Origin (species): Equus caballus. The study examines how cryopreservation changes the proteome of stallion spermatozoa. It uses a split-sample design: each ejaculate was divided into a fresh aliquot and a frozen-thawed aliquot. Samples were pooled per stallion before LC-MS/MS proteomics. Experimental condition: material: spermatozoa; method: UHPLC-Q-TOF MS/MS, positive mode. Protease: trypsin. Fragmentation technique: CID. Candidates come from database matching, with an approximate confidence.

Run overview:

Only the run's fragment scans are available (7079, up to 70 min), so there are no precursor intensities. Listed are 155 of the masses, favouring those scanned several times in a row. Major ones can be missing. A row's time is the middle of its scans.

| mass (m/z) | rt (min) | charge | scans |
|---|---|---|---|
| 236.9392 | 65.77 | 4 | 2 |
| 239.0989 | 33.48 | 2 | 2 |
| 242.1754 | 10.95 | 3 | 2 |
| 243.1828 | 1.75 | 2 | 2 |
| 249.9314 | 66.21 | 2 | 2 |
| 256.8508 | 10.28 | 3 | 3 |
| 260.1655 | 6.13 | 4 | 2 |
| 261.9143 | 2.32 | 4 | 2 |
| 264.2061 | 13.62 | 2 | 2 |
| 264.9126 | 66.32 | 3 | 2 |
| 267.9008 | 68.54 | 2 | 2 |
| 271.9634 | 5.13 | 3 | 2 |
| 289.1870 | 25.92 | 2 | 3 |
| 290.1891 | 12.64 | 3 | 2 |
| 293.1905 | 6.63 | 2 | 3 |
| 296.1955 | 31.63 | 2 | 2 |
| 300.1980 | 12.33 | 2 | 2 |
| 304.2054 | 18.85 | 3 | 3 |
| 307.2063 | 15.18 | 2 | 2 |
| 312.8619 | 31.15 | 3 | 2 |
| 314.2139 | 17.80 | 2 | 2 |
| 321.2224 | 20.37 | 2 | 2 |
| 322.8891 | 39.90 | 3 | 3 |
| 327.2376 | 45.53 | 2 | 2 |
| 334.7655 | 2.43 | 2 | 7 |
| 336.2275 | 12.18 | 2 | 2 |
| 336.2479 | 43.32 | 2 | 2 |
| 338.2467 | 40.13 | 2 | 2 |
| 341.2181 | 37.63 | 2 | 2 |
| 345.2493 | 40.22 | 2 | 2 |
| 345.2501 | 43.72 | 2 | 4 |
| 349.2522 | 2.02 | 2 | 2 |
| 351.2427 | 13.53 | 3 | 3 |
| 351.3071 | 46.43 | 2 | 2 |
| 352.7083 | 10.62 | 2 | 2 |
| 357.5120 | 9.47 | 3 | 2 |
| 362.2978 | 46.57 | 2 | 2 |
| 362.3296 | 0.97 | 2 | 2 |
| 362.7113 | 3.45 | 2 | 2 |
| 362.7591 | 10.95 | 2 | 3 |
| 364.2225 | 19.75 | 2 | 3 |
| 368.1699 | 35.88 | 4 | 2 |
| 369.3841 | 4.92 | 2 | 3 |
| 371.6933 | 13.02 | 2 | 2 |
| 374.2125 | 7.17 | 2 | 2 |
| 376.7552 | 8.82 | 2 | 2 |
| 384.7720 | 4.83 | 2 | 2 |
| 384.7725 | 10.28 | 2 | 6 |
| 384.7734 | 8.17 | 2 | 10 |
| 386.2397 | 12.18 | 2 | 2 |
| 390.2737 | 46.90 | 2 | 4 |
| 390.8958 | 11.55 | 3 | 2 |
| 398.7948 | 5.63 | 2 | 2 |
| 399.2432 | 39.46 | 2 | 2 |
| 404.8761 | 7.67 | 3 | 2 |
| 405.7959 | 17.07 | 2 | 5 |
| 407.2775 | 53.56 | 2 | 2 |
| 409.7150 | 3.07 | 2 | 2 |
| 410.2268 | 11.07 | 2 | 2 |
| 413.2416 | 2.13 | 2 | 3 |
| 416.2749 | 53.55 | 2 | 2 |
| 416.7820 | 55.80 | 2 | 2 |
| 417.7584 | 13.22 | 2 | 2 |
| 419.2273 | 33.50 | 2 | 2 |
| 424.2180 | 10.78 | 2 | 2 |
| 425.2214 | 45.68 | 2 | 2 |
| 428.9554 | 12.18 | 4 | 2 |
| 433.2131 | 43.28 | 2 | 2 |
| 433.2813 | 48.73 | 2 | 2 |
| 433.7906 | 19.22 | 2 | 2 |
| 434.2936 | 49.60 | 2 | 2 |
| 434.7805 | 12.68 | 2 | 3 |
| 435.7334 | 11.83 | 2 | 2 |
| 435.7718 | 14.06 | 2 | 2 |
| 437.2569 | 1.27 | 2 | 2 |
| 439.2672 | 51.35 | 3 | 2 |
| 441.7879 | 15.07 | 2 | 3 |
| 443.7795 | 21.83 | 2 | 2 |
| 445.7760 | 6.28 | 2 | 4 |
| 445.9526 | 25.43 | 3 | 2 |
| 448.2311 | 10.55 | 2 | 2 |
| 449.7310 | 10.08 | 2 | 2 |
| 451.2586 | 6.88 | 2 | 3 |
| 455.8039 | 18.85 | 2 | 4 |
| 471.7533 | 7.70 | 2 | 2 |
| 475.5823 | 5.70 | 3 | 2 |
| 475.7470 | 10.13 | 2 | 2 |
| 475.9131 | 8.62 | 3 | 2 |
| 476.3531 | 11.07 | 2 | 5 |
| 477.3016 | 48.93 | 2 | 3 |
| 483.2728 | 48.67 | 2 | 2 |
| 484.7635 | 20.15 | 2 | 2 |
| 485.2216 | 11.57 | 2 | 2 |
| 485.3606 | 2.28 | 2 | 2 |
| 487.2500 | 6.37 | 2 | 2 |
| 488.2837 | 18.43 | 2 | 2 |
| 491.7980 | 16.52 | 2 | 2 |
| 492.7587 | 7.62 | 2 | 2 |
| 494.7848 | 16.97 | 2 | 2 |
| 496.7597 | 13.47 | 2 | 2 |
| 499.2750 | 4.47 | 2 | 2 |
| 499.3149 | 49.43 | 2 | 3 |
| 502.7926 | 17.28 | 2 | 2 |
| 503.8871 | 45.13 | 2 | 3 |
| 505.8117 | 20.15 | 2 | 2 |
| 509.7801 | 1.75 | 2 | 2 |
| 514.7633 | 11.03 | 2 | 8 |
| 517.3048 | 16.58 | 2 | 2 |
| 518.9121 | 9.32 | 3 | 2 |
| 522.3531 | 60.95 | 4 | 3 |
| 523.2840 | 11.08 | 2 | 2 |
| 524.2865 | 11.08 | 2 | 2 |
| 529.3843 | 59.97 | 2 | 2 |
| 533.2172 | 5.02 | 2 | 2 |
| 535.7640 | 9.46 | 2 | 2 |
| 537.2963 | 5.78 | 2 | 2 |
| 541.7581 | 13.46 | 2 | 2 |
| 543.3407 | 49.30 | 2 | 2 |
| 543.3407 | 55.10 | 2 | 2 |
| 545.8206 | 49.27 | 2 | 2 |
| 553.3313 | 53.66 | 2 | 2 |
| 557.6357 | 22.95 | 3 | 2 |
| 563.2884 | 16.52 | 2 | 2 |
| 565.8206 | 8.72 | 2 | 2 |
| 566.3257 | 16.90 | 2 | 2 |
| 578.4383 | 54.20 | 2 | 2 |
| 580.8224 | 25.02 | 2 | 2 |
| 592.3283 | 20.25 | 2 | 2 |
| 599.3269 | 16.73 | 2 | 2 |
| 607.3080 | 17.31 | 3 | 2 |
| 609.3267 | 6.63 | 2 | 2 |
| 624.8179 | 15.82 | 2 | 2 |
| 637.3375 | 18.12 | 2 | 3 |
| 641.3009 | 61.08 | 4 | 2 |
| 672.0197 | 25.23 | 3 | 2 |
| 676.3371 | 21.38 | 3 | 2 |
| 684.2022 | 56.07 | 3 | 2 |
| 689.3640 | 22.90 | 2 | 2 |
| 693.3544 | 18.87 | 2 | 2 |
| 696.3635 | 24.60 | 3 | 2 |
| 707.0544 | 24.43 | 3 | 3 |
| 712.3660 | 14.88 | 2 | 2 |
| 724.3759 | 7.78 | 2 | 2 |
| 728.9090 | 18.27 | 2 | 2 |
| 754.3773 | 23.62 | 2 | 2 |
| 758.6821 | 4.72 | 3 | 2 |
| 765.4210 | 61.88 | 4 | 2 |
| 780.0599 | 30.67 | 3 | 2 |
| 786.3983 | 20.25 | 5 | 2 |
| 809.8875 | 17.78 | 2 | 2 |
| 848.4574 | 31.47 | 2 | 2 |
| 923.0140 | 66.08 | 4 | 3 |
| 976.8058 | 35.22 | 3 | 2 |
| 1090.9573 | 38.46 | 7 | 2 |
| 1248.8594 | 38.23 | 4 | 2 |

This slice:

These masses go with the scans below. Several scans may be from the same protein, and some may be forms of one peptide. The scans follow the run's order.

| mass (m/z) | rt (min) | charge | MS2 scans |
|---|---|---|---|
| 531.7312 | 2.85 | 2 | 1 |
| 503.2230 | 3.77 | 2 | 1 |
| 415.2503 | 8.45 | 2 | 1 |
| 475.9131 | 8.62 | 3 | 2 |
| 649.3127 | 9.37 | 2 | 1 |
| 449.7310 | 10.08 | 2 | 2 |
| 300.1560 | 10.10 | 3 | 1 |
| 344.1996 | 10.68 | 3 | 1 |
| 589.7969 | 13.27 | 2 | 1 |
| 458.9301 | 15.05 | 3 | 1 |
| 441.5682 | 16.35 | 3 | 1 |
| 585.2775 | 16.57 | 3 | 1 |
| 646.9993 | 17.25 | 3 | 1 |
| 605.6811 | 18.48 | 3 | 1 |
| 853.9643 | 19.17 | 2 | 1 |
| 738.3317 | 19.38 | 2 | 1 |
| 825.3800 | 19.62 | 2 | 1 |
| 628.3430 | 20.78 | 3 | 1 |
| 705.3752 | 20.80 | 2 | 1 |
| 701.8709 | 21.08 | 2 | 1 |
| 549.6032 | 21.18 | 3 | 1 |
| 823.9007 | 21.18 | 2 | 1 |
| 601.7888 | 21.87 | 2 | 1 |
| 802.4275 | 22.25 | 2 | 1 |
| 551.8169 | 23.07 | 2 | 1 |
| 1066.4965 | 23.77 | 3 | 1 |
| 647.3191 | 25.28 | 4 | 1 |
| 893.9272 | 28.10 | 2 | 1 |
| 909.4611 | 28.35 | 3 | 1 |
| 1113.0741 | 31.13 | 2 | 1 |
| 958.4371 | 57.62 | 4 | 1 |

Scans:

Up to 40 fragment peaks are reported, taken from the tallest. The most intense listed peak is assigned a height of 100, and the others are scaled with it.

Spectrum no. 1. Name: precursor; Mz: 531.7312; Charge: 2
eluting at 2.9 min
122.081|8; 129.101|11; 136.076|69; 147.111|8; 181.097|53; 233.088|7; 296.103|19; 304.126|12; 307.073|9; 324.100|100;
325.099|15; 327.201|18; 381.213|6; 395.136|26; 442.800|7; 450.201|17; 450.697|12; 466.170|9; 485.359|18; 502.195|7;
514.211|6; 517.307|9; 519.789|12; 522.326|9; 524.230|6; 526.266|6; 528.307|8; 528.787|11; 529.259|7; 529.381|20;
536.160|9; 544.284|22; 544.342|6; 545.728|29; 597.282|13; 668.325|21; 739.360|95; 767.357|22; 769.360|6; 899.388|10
Annotation: 147.111 is y(1) +K, 381.213 is y(3) +YA, 597.282 is y(5) +TD, 668.325 is y(6) +A, 739.360 is y(7) +A, 899.388 is y(8) +C(+57.02), 450.201 is y(8)++, 324.100 is b(2) +YC(+57.02), 395.136 is b(3) +A, 466.170 is b(4) +A, 129.101 is y(1)-H2O, 296.103 is a(2), 136.076 is imm. Y
Interpretation: YC(+57.02)AATDYAK - 99%

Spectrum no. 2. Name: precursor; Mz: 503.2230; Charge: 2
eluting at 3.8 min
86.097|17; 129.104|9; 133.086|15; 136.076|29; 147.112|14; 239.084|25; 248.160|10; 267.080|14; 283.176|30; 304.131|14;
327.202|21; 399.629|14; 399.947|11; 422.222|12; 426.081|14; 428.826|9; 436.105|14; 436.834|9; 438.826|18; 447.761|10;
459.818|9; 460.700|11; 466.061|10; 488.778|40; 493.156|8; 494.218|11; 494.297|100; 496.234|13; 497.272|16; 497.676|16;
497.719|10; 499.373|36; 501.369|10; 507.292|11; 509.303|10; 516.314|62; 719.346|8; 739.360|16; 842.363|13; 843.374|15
Relative to scan 1, the neutral mass is about 57.02 Da lighter. Shared peaks include that scan's y(1) and y(7). Shifted by that mass: that scan's b(2) to 267.080, y(8) to 842.363.
Annotation: 147.112 is y(1) +K, 496.234 is y(4) +DYA, 739.360 is y(7) +AAT, 842.363 is y(8) +C, 267.080 is b(2) +YC, 239.084 is a(2), 494.218 is precursor-H2O++, 136.076 is imm. Y
Interpretation: YCAATDYAK - 70%; else something else - 30%

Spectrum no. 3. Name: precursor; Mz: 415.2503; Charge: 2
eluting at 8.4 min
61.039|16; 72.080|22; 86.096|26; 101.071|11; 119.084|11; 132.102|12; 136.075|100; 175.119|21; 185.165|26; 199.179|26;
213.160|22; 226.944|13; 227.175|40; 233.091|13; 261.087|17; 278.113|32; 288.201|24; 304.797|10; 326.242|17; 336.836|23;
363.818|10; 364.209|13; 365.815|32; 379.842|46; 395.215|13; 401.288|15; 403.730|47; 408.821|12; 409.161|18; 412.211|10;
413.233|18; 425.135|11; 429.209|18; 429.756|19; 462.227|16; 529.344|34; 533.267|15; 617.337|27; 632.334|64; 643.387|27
Annotation: none
Interpretation: no peptide assigned

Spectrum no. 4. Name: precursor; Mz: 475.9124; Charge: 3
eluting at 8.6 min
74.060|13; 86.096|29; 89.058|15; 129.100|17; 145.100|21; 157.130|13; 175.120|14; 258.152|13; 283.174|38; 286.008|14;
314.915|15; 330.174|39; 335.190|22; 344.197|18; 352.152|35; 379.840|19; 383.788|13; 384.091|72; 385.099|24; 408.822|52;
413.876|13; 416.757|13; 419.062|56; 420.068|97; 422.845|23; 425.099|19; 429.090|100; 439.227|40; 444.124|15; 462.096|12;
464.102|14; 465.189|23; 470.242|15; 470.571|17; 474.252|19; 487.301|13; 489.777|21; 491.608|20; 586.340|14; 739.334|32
Annotation: 175.120 is y(1) +R, 439.227 is y(3) +TY, 739.334 is y(6) +N(+0.98)GQ, 258.152 is b(4)++, 586.340 is b(5) +A, 344.197 is b(6)++ +T, 335.190 is b(6)-H2O++, 470.242 is precursor-NH3+++, 74.060 is imm. T, 86.096 is imm. L/I
Interpretation: KLIC(+57.02)ATN(+0.98)GQTYR - 35%; else something else - 65%

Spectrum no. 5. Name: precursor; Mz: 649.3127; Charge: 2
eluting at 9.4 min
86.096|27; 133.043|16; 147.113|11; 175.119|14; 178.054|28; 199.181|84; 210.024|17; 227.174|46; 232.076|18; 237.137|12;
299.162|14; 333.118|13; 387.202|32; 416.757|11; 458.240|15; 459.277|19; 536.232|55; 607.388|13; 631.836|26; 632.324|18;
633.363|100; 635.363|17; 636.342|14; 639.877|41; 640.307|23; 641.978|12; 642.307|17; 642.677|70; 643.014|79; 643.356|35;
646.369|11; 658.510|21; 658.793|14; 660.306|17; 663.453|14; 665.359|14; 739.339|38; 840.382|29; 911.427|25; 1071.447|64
Annotation: 175.119 is y(1) +R, 739.339 is y(6), 840.382 is y(7) +T, 911.427 is y(8) +A, 1071.447 is y(9) +C(+57.02), 536.232 is y(9)++, 227.174 is b(2) +LI, 387.202 is b(3) +C(+57.02), 458.240 is b(4) +A, 199.181 is a(2), 640.307 is precursor-H2O++, 86.096 is imm. L/I, 133.043 is imm. C(cam)
Interpretation: LIC(+57.02)ATN(+0.98)GQTYR - 80%; else LIC(+57.02)ATNGQ(+0.98)TYR - 5%
The peaks do not settle the modification site.

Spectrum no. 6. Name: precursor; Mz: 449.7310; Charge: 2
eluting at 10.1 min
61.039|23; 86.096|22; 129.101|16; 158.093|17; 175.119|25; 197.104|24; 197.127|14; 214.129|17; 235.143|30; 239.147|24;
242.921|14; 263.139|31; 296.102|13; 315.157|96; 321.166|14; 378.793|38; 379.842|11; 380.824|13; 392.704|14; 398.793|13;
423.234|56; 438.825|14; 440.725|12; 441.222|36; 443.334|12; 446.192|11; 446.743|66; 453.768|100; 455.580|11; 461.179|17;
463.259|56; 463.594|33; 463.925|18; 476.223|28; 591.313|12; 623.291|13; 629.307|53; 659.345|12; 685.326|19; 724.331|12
Annotation: 175.119 is y(1) +R, 423.234 is y(3) +FT, 685.326 is y(5) +FD, 214.129 is b(2) +GR, 476.223 is b(4) +FD, 623.291 is b(5) +F, 724.331 is b(6) +T, 158.093 is y(1)-NH3, 197.104 is b(2)-NH3, 440.725 is precursor-H2O++
Interpretation: GRFDFTR - 85%; else something else - 15%

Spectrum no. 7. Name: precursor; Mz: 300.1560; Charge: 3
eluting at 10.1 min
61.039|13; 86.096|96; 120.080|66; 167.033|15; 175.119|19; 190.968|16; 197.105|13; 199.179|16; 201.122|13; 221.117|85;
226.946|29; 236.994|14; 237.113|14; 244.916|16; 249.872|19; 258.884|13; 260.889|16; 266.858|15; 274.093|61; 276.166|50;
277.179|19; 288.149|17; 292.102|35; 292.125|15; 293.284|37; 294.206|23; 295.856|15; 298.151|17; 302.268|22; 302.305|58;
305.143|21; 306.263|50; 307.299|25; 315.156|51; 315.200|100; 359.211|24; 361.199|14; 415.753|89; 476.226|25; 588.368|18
Annotation: 175.119 is y(1) +R, 276.166 is y(2) +T, 361.199 is b(3) +GRF, 476.226 is b(4) +D, 197.105 is b(2)-NH3, 120.080 is imm. F
Interpretation: GRFDFTR - 90%

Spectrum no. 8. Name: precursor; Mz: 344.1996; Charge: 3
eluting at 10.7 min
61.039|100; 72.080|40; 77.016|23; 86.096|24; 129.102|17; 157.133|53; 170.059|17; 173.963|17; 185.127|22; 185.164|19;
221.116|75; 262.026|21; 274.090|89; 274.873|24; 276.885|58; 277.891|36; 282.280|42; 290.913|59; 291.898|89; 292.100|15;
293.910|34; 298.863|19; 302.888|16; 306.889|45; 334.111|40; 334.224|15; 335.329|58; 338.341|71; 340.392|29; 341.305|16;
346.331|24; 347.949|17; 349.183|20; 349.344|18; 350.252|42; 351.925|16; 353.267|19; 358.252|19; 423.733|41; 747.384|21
Annotation: 747.384 is y(6), 423.733 is y(7)++ +V, 185.127 is b(2) +AL, 129.102 is y(1)-H2O, 157.133 is a(2), 72.080 is imm. V, 86.096 is imm. L/I
Interpretation: ALVDDIKEK - 80%; else something else - 20%

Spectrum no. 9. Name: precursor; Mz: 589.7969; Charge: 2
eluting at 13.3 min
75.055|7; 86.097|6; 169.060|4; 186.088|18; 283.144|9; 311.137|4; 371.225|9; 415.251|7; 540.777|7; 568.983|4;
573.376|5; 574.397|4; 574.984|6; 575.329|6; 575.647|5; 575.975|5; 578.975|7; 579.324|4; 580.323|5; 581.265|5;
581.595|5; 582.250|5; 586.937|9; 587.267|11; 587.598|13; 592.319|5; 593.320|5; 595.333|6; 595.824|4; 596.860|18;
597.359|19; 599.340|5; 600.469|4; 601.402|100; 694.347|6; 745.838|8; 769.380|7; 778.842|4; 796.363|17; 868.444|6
Annotation: 769.380 is y(7), 868.444 is y(8) +V, 311.137 is b(2) +YF, 582.250 is b(5) +VGD, 579.324 is y(5)-H2O, 694.347 is y(6)-H2O, 283.144 is a(2), 86.097 is imm. L/I
Interpretation: YFVGDEALHK - 90%

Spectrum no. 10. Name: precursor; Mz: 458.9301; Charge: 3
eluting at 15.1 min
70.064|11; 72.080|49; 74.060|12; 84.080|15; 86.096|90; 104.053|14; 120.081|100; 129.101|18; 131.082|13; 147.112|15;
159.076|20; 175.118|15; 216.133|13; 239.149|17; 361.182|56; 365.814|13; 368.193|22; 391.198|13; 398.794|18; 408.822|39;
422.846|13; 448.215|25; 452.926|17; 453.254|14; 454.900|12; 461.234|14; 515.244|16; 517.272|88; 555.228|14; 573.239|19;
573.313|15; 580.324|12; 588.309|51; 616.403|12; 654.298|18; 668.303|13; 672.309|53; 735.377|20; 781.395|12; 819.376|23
Annotation: 147.112 is y(1) +K, 74.060 is y(1)++, 616.403 is y(5), 580.324 is y(10)++, 216.133 is b(2) +SK, 515.244 is b(5) +SDP, 129.101 is y(1)-H2O, 452.926 is precursor-H2O+++, 453.254 is precursor-NH3+++, 70.064 is imm. P, 84.080 is imm. K-NH3, 86.096 is imm. L/I, 104.053 is imm. M
Interpretation: SKSDPIMLLKDK - 90%

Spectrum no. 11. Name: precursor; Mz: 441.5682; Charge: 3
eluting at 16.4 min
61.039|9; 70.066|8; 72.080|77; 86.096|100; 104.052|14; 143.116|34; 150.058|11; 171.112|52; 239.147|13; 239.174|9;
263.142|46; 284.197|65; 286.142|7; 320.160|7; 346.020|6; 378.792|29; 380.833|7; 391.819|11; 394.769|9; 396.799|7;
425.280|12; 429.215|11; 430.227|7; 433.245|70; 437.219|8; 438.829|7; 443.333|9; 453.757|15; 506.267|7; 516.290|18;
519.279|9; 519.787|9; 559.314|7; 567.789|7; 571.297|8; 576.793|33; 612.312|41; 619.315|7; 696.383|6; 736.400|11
Annotation: 559.314 is y(5), 696.383 is y(6) +H, 453.757 is y(8)++ +PL, 519.279 is y(9)++ +M, 576.793 is y(10)++ +D, 612.312 is y(11)++ +A, 171.112 is b(2) +VA, 286.142 is b(3) +D, 567.789 is y(10)-H2O++, 143.116 is a(2), 70.066 is imm. P, 72.080 is imm. V, 86.096 is imm. L/I, 104.052 is imm. M
Interpretation: VADMPLHSPLSR - 99%

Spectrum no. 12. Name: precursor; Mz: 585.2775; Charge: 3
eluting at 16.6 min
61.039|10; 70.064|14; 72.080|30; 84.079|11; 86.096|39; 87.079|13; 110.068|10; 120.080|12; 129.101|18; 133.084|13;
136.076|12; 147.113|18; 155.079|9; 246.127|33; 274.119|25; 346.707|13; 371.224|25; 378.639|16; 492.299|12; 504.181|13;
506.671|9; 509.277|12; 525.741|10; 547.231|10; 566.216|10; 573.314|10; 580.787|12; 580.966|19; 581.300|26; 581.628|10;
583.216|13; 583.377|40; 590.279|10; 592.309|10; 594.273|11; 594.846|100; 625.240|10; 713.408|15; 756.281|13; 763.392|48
Annotation: 147.113 is y(1) +K, 713.408 is y(6), 625.240 is b(5), 756.281 is b(6) +M, 378.639 is b(6)++, 129.101 is y(1)-H2O, 70.064 is imm. P, 72.080 is imm. V, 86.096 is imm. L/I
Interpretation: THEC(+57.02)PMVADPC(+57.02)VLPK - 90%

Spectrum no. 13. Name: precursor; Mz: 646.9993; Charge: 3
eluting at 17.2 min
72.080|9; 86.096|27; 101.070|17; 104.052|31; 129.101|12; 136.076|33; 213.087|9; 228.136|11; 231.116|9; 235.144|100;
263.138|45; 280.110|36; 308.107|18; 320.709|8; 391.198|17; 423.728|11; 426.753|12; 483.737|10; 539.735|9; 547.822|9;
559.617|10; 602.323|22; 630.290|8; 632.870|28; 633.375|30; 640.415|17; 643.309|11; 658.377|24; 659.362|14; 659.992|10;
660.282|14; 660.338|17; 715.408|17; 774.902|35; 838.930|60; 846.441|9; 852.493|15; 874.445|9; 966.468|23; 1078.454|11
Annotation: 640.415 is y(6), 320.709 is y(6)++, 852.493 is y(8) +PD, 426.753 is y(8)++, 659.362 is y(12)++, 774.902 is y(14)++ +AC(+57.02), 838.930 is y(15)++ +Q, 263.138 is b(2) +YV, 391.198 is b(3) +Q, 235.144 is a(2), 213.087 is internal PD, 228.136 is internal VQ, 72.080 is imm. V, 86.096 is imm. L/I, 101.070 is imm. Q, 136.076 is imm. Y
Interpretation: YVQAC(+57.02)SHLQPDPVVGLR - 90%

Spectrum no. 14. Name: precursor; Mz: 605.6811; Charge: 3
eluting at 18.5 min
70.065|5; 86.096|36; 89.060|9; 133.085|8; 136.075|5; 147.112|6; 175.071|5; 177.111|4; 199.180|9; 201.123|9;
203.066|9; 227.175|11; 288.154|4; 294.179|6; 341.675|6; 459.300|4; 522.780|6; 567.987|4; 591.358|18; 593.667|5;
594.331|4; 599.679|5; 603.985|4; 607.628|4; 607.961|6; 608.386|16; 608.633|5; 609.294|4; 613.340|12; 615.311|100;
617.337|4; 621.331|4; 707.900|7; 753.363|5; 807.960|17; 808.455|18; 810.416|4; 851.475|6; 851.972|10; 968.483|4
Annotation: 147.112 is y(1) +K, 459.300 is y(4) +GVR, 707.900 is y(12)++, 807.960 is y(14)++ +SI, 851.475 is y(15)++ +S, 567.987 is y(15)+++, 201.123 is b(2) +LS, 288.154 is b(3) +S, 599.679 is precursor-H2O+++, 86.096 is imm. L/I, 808.455 is y(14)++ isotope, 851.972 is y(15)++ isotope
Interpretation: LSSIEELKEIDVGVRK - 90%

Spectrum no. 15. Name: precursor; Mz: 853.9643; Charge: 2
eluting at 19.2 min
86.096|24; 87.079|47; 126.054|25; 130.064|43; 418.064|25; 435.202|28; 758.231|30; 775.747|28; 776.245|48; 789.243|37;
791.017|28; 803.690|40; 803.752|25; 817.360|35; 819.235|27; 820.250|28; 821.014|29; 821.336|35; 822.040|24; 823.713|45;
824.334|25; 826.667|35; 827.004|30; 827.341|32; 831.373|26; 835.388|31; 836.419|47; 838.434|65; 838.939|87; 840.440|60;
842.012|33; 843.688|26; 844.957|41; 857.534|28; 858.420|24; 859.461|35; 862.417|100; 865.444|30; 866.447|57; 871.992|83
Annotation: 435.202 is y(3) +QC(+57.02)K, 844.957 is precursor-H2O++, 86.096 is imm. L/I
Interpretation: LVVDKQEITVFQC(+57.02)K - 60%; else something else - 40%

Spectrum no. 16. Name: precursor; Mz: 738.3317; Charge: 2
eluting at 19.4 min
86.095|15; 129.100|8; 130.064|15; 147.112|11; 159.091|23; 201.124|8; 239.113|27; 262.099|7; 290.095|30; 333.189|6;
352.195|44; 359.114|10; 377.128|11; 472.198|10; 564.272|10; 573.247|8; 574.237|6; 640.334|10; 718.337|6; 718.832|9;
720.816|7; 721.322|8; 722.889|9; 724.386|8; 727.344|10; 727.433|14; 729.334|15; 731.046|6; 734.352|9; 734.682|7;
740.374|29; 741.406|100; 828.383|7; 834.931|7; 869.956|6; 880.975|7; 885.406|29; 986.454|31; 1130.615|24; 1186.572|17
Annotation: 147.112 is y(1) +K, 333.189 is y(2) +W, 564.272 is y(5) +SGS, 727.344 is y(6) +Y, 828.383 is y(7) +T, 885.406 is y(8) +G, 986.454 is y(9) +T, 1186.572 is y(11) +SL, 290.095 is b(2) +WC, 377.128 is b(3) +S, 129.100 is y(1)-H2O, 359.114 is b(3)-H2O, 472.198 is b(4)-H2O, 573.247 is b(5)-H2O, 262.099 is a(2), 729.334 is precursor-H2O++, 201.124 is internal SL, 86.095 is imm. L/I, 159.091 is imm. W
Interpretation: WCSLTGTYSGSWK - 99%

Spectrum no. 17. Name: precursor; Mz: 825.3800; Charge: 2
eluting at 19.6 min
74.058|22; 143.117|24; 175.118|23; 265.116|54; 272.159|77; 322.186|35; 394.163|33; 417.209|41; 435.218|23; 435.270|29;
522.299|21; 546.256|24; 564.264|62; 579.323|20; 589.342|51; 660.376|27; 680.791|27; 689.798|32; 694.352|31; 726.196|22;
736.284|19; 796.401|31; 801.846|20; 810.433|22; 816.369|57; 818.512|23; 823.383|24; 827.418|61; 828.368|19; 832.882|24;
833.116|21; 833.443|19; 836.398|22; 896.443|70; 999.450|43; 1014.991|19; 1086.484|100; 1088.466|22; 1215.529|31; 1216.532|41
Annotation: 175.118 is y(1) +R, 322.186 is y(2) +F, 435.270 is y(3) +L, 522.299 is y(4) +S, 579.323 is y(5) +G, 694.352 is y(6) +D, 896.443 is y(8) +TT, 999.450 is y(9) +C, 1086.484 is y(10) +S, 1215.529 is y(11) +E, 689.798 is y(12)++ +Y, 272.159 is b(3) +GLT, 435.218 is b(4) +Y, 564.264 is b(5) +E, 680.791 is y(12)-H2O++, 417.209 is b(4)-H2O, 546.256 is b(5)-H2O, 143.117 is a(2), 816.369 is precursor-H2O++, 265.116 is internal TY, 74.058 is imm. T, 1216.532 is y(11) isotope
Interpretation: GLTYESCTTDGSLFR - 99%

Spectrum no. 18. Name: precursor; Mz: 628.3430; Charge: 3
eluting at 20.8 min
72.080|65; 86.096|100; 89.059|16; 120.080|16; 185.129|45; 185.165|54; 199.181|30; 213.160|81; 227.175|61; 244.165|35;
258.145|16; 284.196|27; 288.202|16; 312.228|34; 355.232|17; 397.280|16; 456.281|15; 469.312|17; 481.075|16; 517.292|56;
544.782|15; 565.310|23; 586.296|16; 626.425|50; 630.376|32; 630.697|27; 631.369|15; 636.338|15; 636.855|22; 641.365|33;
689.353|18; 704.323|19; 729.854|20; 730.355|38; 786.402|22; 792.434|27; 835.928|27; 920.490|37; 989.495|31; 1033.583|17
Annotation: 288.202 is y(2) +LR, 586.296 is y(11)++, 729.854 is y(14)++ +SAE, 835.928 is y(16)++ +VI, 213.160 is b(2) +VI, 312.228 is b(3) +V, 185.165 is a(2), 72.080 is imm. V, 86.096 is imm. L/I, 120.080 is imm. F
Interpretation: VIVISAEGPVFSSGHDLR - 90%

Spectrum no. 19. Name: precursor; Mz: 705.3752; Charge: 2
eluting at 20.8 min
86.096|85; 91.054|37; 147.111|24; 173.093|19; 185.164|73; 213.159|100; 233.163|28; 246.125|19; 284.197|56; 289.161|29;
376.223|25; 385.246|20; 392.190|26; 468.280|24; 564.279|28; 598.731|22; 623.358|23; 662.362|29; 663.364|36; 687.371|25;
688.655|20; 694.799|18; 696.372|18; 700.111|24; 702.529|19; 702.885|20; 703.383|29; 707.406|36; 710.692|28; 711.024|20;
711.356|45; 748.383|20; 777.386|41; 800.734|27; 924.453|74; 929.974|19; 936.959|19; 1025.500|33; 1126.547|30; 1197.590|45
Annotation: 289.161 is y(3) +GGR, 662.362 is y(6) +PYL, 777.386 is y(7) +D, 924.453 is y(8) +F, 1025.500 is y(9) +T, 1126.547 is y(10) +T, 1197.590 is y(11) +A, 213.159 is b(2) +VL, 284.197 is b(3) +A, 385.246 is b(4) +T, 748.383 is b(7) +TFD, 468.280 is b(5)-H2O, 185.164 is a(2), 696.372 is precursor-H2O++, 173.093 is internal AT, 86.096 is imm. L/I
Interpretation: VLATTFDPYLGGR - 99%

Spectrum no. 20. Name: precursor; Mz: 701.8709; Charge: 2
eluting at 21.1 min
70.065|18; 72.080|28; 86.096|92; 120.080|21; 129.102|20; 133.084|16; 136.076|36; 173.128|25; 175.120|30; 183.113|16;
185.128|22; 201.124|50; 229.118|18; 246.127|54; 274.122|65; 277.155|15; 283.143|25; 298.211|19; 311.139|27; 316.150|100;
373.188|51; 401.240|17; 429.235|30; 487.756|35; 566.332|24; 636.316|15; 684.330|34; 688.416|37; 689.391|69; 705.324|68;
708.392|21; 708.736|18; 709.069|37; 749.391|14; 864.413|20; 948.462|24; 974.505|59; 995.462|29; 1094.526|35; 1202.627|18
Annotation: 175.120 is y(1) +R, 636.316 is y(5), 974.505 is y(8) +PIQ, 487.756 is y(8)++, 1202.627 is y(10) +DL, 201.124 is b(2) +SI, 316.150 is b(3) +D, 429.235 is b(4) +L, 183.113 is b(2)-H2O, 173.128 is a(2), 401.240 is a(4), 70.065 is imm. P, 86.096 is imm. L/I
Interpretation: SIDLPIQSTLC(+57.02)R - 90%

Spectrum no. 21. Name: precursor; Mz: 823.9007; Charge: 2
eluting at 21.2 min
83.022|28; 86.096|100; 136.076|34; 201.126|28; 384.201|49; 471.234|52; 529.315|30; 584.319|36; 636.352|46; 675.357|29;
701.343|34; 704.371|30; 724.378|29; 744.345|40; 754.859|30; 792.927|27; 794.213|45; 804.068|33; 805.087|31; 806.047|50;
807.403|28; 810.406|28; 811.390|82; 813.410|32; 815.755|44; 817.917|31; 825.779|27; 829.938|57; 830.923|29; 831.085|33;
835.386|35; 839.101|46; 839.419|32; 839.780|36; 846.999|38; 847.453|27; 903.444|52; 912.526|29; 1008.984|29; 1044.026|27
Annotation: 675.357 is y(5), 903.444 is y(7) +PM, 384.201 is b(3) +VFH, 471.234 is b(4) +S, 584.319 is b(5) +L, 744.345 is b(6) +C(+57.02), 86.096 is imm. L/I
Interpretation: VFHSLC(+57.02)PMSWVQR - 90%

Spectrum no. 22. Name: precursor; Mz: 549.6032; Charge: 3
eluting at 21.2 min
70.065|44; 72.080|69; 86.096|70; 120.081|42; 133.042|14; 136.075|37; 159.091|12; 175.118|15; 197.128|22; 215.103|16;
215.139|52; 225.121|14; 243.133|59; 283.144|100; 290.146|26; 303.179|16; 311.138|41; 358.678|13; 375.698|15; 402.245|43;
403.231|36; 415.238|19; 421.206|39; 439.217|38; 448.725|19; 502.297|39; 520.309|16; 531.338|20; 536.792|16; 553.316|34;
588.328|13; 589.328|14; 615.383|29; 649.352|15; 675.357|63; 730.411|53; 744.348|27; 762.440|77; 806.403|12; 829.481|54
Annotation: 175.118 is y(1) +R, 303.179 is y(2) +Q, 402.245 is y(3) +V, 588.328 is y(4) +W, 675.357 is y(5) +S, 806.403 is y(6) +M, 744.348 is b(6), 421.206 is b(7)++ +P, 70.065 is imm. P, 72.080 is imm. V, 86.096 is imm. L/I, 120.081 is imm. F, 133.042 is imm. C(cam), 159.091 is imm. W
Interpretation: VFHSLC(+57.02)PMSWVQR - 99%

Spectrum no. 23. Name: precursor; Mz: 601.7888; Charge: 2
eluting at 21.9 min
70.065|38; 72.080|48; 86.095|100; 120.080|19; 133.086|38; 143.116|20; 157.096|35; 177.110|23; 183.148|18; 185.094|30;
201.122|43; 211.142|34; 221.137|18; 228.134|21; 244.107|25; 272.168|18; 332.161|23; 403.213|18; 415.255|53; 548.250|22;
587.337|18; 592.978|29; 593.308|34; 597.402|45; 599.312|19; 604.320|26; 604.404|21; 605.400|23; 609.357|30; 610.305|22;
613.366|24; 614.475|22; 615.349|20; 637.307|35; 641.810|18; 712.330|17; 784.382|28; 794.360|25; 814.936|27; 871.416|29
Annotation: 272.168 is y(2) +PR, 403.213 is y(3) +M, 784.382 is y(6) +FAY, 871.416 is y(7) +S, 185.094 is b(2) +SP, 332.161 is b(3) +F, 637.307 is b(6) +SFA, 548.250 is b(5)-H2O, 157.096 is a(2), 70.065 is imm. P, 120.080 is imm. F
Interpretation: SPFSFAYMPR - 99%

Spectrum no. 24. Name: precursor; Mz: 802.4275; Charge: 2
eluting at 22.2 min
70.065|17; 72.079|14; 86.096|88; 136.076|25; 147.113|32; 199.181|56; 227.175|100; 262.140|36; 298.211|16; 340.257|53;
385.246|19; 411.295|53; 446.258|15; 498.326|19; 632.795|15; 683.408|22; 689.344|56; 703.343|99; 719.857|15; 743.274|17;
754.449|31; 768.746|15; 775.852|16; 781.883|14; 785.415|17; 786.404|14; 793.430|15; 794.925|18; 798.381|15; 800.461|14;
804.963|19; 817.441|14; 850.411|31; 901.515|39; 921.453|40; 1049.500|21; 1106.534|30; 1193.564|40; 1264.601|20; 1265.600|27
Annotation: 147.113 is y(1) +K, 262.140 is y(2) +D, 446.258 is y(4) +AL, 703.343 is y(6) +PC(+57.02), 850.411 is y(7) +F, 921.453 is y(8) +A, 1049.500 is y(9) +Q, 1106.534 is y(10) +G, 1193.564 is y(11) +S, 1264.601 is y(12) +A, 632.795 is y(12)++, 689.344 is y(13)++ +L, 227.175 is b(2) +LL, 340.257 is b(3) +L, 411.295 is b(4) +A, 498.326 is b(5) +S, 683.408 is b(7) +GQ, 754.449 is b(8) +A, 901.515 is b(9) +F, 199.181 is a(2), 793.430 is precursor-H2O++, 298.211 is internal LLA, 385.246 is internal LLAS, 70.065 is imm. P, 86.096 is imm. L/I, 1265.600 is y(12) isotope
Interpretation: LLLASGQAFPC(+57.02)ALDK - 99%

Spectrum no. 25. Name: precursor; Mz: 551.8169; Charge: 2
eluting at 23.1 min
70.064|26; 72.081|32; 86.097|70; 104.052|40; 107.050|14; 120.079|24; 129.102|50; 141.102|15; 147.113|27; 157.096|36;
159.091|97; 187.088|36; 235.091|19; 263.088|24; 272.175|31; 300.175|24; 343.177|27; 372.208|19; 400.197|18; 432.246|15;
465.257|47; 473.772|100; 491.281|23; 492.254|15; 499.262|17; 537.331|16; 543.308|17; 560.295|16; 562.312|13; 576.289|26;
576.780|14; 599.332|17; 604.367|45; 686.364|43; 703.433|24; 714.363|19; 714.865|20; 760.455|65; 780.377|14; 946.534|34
Annotation: 147.113 is y(1) +K, 491.281 is y(5), 604.367 is y(6) +L, 703.433 is y(7) +V, 760.455 is y(8) +G, 946.534 is y(9) +W, 473.772 is y(9)++, 157.096 is b(2) +GV, 343.177 is b(3) +W, 400.197 is b(4) +G, 499.262 is b(5) +V, 465.257 is y(9)-NH3++, 129.102 is a(2), 543.308 is precursor-NH3++, 72.081 is imm. V, 86.097 is imm. L/I, 159.091 is imm. W
Interpretation: GVWGVLSGLSK - 99%

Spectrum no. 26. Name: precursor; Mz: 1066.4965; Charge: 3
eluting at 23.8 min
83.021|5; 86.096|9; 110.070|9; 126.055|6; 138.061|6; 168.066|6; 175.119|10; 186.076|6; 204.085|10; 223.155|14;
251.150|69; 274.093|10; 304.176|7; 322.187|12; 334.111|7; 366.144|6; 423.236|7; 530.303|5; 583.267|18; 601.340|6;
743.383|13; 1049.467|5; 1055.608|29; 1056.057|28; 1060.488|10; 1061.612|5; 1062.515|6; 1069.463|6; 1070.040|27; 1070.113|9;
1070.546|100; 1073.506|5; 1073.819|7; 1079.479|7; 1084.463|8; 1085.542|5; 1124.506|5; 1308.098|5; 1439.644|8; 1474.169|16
Annotation: 175.119 is y(1) +R, 530.303 is y(4) +NLQ, 601.340 is y(5) +A, 1124.506 is y(9), 1308.098 is y(21)++, 1474.169 is y(24)++ +ATC(+57.02), 251.150 is b(2) +HL, 322.187 is b(3) +A, 423.236 is b(4) +T, 583.267 is b(5) +C(+57.02), 304.176 is b(3)-H2O, 1439.644 is b(24)-NH3++, 223.155 is a(2), 1060.488 is precursor-H2O+++, 86.096 is imm. L/I, 110.070 is imm. H
Interpretation: HLATC(+57.02)PLC(+57.02)DFC(+57.02)SLKLEQC(+57.02)FSEANLQR - 90%

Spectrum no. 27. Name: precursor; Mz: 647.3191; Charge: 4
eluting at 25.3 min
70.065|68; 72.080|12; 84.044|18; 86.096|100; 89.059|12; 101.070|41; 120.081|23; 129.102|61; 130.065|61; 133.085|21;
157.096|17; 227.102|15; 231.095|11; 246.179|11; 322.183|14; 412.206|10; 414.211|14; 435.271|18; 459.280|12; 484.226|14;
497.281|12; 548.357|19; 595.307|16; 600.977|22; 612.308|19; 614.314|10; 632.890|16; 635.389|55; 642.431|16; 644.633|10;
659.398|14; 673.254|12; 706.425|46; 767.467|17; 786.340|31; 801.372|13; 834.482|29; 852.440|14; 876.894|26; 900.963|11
Annotation: 322.183 is y(2) +FR, 435.271 is y(3) +L, 548.357 is y(4) +L, 635.389 is y(5) +S, 706.425 is y(6) +A, 834.482 is y(7) +Q, 852.440 is y(13)++, 900.963 is y(14)++ +P, 600.977 is y(14)+++, 414.211 is b(3) +IYH, 786.340 is b(7), 876.894 is b(14)++, 70.065 is imm. P, 84.044 is imm. E-H2O, 86.096 is imm. L/I, 101.070 is imm. Q, 120.081 is imm. F
Interpretation: IYHGEDAPDERWPWQASLLFR - 90%

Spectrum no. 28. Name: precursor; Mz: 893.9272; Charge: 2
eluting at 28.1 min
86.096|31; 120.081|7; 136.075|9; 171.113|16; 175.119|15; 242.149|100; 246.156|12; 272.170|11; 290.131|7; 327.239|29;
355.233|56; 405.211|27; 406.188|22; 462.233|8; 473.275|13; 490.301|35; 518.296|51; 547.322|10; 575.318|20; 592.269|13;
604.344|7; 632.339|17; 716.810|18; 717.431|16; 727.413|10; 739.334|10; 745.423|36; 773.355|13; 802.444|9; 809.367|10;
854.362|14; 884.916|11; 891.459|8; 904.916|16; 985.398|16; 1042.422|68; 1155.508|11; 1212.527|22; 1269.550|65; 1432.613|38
Annotation: 175.119 is y(1) +R, 246.156 is y(2) +A, 406.188 is y(3) +C(+57.02), 592.269 is y(4) +W, 739.334 is y(5) +F, 854.362 is y(6) +D, 985.398 is y(7) +M, 1042.422 is y(8) +G, 1155.508 is y(9) +L, 1212.527 is y(10) +G, 1269.550 is y(11) +G, 1432.613 is y(12) +Y, 716.810 is y(12)++, 773.355 is y(13)++ +L, 171.113 is b(2) +GL, 242.149 is b(3) +A, 355.233 is b(4) +L, 518.296 is b(5) +Y, 575.318 is b(6) +G, 632.339 is b(7) +G, 745.423 is b(8) +L, 802.444 is b(9) +G, 727.413 is b(8)-H2O, 327.239 is a(4), 490.301 is a(5), 547.322 is a(6), 604.344 is a(7), 717.431 is a(8), 884.916 is precursor-H2O++, 405.211 is internal ALYG, 86.096 is imm. L/I, 120.081 is imm. F, 136.075 is imm. Y
Interpretation: GLALYGGLGMDFWC(+57.02)AR - 99%

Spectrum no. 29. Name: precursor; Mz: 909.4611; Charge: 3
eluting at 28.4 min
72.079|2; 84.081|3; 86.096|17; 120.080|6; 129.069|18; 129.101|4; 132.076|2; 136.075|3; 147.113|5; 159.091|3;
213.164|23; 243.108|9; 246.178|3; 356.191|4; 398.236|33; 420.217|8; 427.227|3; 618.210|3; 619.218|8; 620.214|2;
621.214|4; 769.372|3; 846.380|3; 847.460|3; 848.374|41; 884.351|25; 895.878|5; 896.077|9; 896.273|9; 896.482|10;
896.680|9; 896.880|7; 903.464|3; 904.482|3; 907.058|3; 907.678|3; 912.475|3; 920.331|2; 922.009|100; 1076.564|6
Annotation: 147.113 is y(1) +K, 246.178 is y(2) +V, 847.460 is y(7), 1076.564 is y(9) +TQ, 243.108 is b(2) +NQ, 356.191 is b(3) +I, 427.227 is b(4) +A, 769.372 is b(14)++, 129.101 is y(1)-H2O, 903.464 is precursor-H2O+++, 72.079 is imm. V, 84.081 is imm. K-NH3, 86.096 is imm. L/I, 120.080 is imm. F, 136.075 is imm. Y
Interpretation: NQIASPSKDYAFNTLTQLEMDLVK - 90%

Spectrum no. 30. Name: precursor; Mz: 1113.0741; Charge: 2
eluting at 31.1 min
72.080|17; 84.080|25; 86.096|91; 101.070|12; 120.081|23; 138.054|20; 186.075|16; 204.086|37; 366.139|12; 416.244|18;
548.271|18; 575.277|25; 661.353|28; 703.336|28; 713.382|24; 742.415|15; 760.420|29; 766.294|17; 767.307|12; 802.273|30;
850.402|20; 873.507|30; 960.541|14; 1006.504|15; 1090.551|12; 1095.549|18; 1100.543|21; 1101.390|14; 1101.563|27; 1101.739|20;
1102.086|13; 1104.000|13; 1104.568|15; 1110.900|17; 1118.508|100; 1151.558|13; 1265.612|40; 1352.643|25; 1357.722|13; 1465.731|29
Annotation: 575.277 is y(5), 703.336 is y(6) +Q, 850.402 is y(7) +F, 1151.558 is y(10) +STL, 1265.612 is y(12) +GG, 1352.643 is y(13) +S, 1465.731 is y(14) +L, 548.271 is b(5), 661.353 is b(6) +I, 760.420 is b(7) +V, 873.507 is b(8) +L, 960.541 is b(9) +S, 742.415 is b(7)-H2O, 1357.722 is b(14)-H2O, 1104.568 is precursor-NH3++, 72.080 is imm. V, 86.096 is imm. L/I, 101.070 is imm. Q, 120.081 is imm. F
Interpretation: TLFGEIVLSGGSTLFQGLDDR - 90%

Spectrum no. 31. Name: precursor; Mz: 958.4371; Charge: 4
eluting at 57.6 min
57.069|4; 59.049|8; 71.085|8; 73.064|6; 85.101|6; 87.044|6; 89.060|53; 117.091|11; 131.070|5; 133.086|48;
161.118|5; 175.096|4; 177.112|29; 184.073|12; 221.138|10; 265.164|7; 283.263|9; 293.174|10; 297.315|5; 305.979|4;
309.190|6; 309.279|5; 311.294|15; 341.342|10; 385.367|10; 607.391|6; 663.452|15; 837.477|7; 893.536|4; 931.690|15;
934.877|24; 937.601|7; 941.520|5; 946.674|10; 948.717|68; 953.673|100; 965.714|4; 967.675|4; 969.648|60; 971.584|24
Annotation: none
Interpretation: unidentified

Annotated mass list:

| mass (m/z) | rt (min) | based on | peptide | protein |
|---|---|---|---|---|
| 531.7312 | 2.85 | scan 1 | YC(+57.02)AATDYAK | Seminal plasma protein HSP-1 (P81121) |
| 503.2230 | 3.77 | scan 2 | YCAATDYAK (uncertain) | Seminal plasma protein HSP-1 (P81121), if the peptide is right |
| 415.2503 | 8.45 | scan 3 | unknown | - |
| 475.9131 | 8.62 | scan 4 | KLIC(+57.02)ATN(+0.98)GQTYR (only a guess) | Kazal-like domain-containing protein (A0A9L0S0X5), if the peptide is right |
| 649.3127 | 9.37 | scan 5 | LIC(+57.02)ATN(+0.98)GQTYR (site uncertain) | Kazal-like domain-containing protein (A0A9L0S0X5) |
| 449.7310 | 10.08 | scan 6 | GRFDFTR | Kazal-like domain-containing protein (A0A9L0S0X5) |
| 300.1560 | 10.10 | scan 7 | GRFDFTR | Kazal-like domain-containing protein (A0A9L0S0X5) |
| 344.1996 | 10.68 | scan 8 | ALVDDIKEK (uncertain) | ACTRT2, if the peptide is right |
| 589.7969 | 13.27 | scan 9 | YFVGDEALHK | ACTRT2 |
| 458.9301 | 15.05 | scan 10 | SKSDPIMLLKDK | PDHA2 |
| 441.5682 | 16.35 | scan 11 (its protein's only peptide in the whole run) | VADMPLHSPLSR | SPMIP10 (rests on one peptide) |
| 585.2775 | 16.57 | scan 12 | THEC(+57.02)PMVADPC(+57.02)VLPK | TSC22D4 |
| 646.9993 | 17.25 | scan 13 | YVQAC(+57.02)SHLQPDPVVGLR | TSC22D4 |
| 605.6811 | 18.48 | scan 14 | LSSIEELKEIDVGVRK | PDHA2 |
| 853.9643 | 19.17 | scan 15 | LVVDKQEITVFQC(+57.02)K (uncertain) | GAPDHS, if the peptide is right |
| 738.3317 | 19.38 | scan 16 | WCSLTGTYSGSWK | Seminal plasma protein HSP-1 (P81121) |
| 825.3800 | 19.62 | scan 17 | GLTYESCTTDGSLFR | a variant or close relative of Seminal plasma protein HSP-1 (P81121) |
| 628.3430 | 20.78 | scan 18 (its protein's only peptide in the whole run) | VIVISAEGPVFSSGHDLR | ECHDC3 (rests on one peptide) |
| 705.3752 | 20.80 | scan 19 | VLATTFDPYLGGR | HSPA4L |
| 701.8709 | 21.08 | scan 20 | SIDLPIQSTLC(+57.02)R | HSPA4L |
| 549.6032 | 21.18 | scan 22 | VFHSLC(+57.02)PMSWVQR | GARIN5B |
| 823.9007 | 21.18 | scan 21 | VFHSLC(+57.02)PMSWVQR | GARIN5B |
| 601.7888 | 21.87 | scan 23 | SPFSFAYMPR | TFAM |
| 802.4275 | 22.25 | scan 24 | LLLASGQAFPC(+57.02)ALDK | ACTRT2 |
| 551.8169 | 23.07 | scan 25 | GVWGVLSGLSK | TFAM |
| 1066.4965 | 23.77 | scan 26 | HLATC(+57.02)PLC(+57.02)DFC(+57.02)SLKLEQC(+57.02)FSEANLQR | ACRBP |
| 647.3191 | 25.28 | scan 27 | IYHGEDAPDERWPWQASLLFR | tryptase (F6UD89) |
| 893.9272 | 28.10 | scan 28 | GLALYGGLGMDFWC(+57.02)AR | ACRBP |
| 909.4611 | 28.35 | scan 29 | NQIASPSKDYAFNTLTQLEMDLVK | Family with sequence similarity 209 member B (F6TI23) |
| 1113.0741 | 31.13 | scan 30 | TLFGEIVLSGGSTLFQGLDDR | ACTRT2 |
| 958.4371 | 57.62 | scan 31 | unknown | - |

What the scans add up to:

- Scans 1, 16 and 17: 3 peptides of Seminal plasma protein HSP-1 (P81121) or of its close relatives. Scan 2 may belong here too.
- Scans 5, 6 and 7: 2 peptides of Kazal-like domain-containing protein (LOC102149479, A0A9L0S0X5). These scans cover residues 51-61 and 75-81 of its 85 residues. Scan 4 may belong here too.
- Scans 9, 24 and 30: 3 peptides of Actin related protein T2 (ACTRT2, F7DVW3). These scans cover residues 56-65, 196-210 and 294-314 of its 377 residues. Scan 8 may belong here too.
- Scans 10 and 14: 2 peptides of Pyruvate dehydrogenase E1 component subunit alpha (PDHA2, A0A5F5PZG6). These scans cover residues 361-372 and 378-393 of its 439 residues.
- Scans 12 and 13: 2 peptides of Sperm acrosome developmental regulator (TSC22D4, A0A3Q2GUM4). These scans cover residues 67-81 and 181-197 of its 204 residues.
- Scans 19 and 20: 2 peptides of Heat shock 70 kDa protein 4L (HSPA4L, A0A9L0R8B3). These scans cover residues 324-336 and 682-693 of its 941 residues.
- Scans 23 and 25: 2 peptides of Transcription factor A, mitochondrial (TFAM, F6YUX4). These scans cover residues 6-16 and 31-40 of its 280 residues.
- Scans 26 and 28: 2 peptides of Acrosin-binding protein (ACRBP, A0A9L0R2I4). These scans cover residues 501-526 and 563-578 of its 676 residues.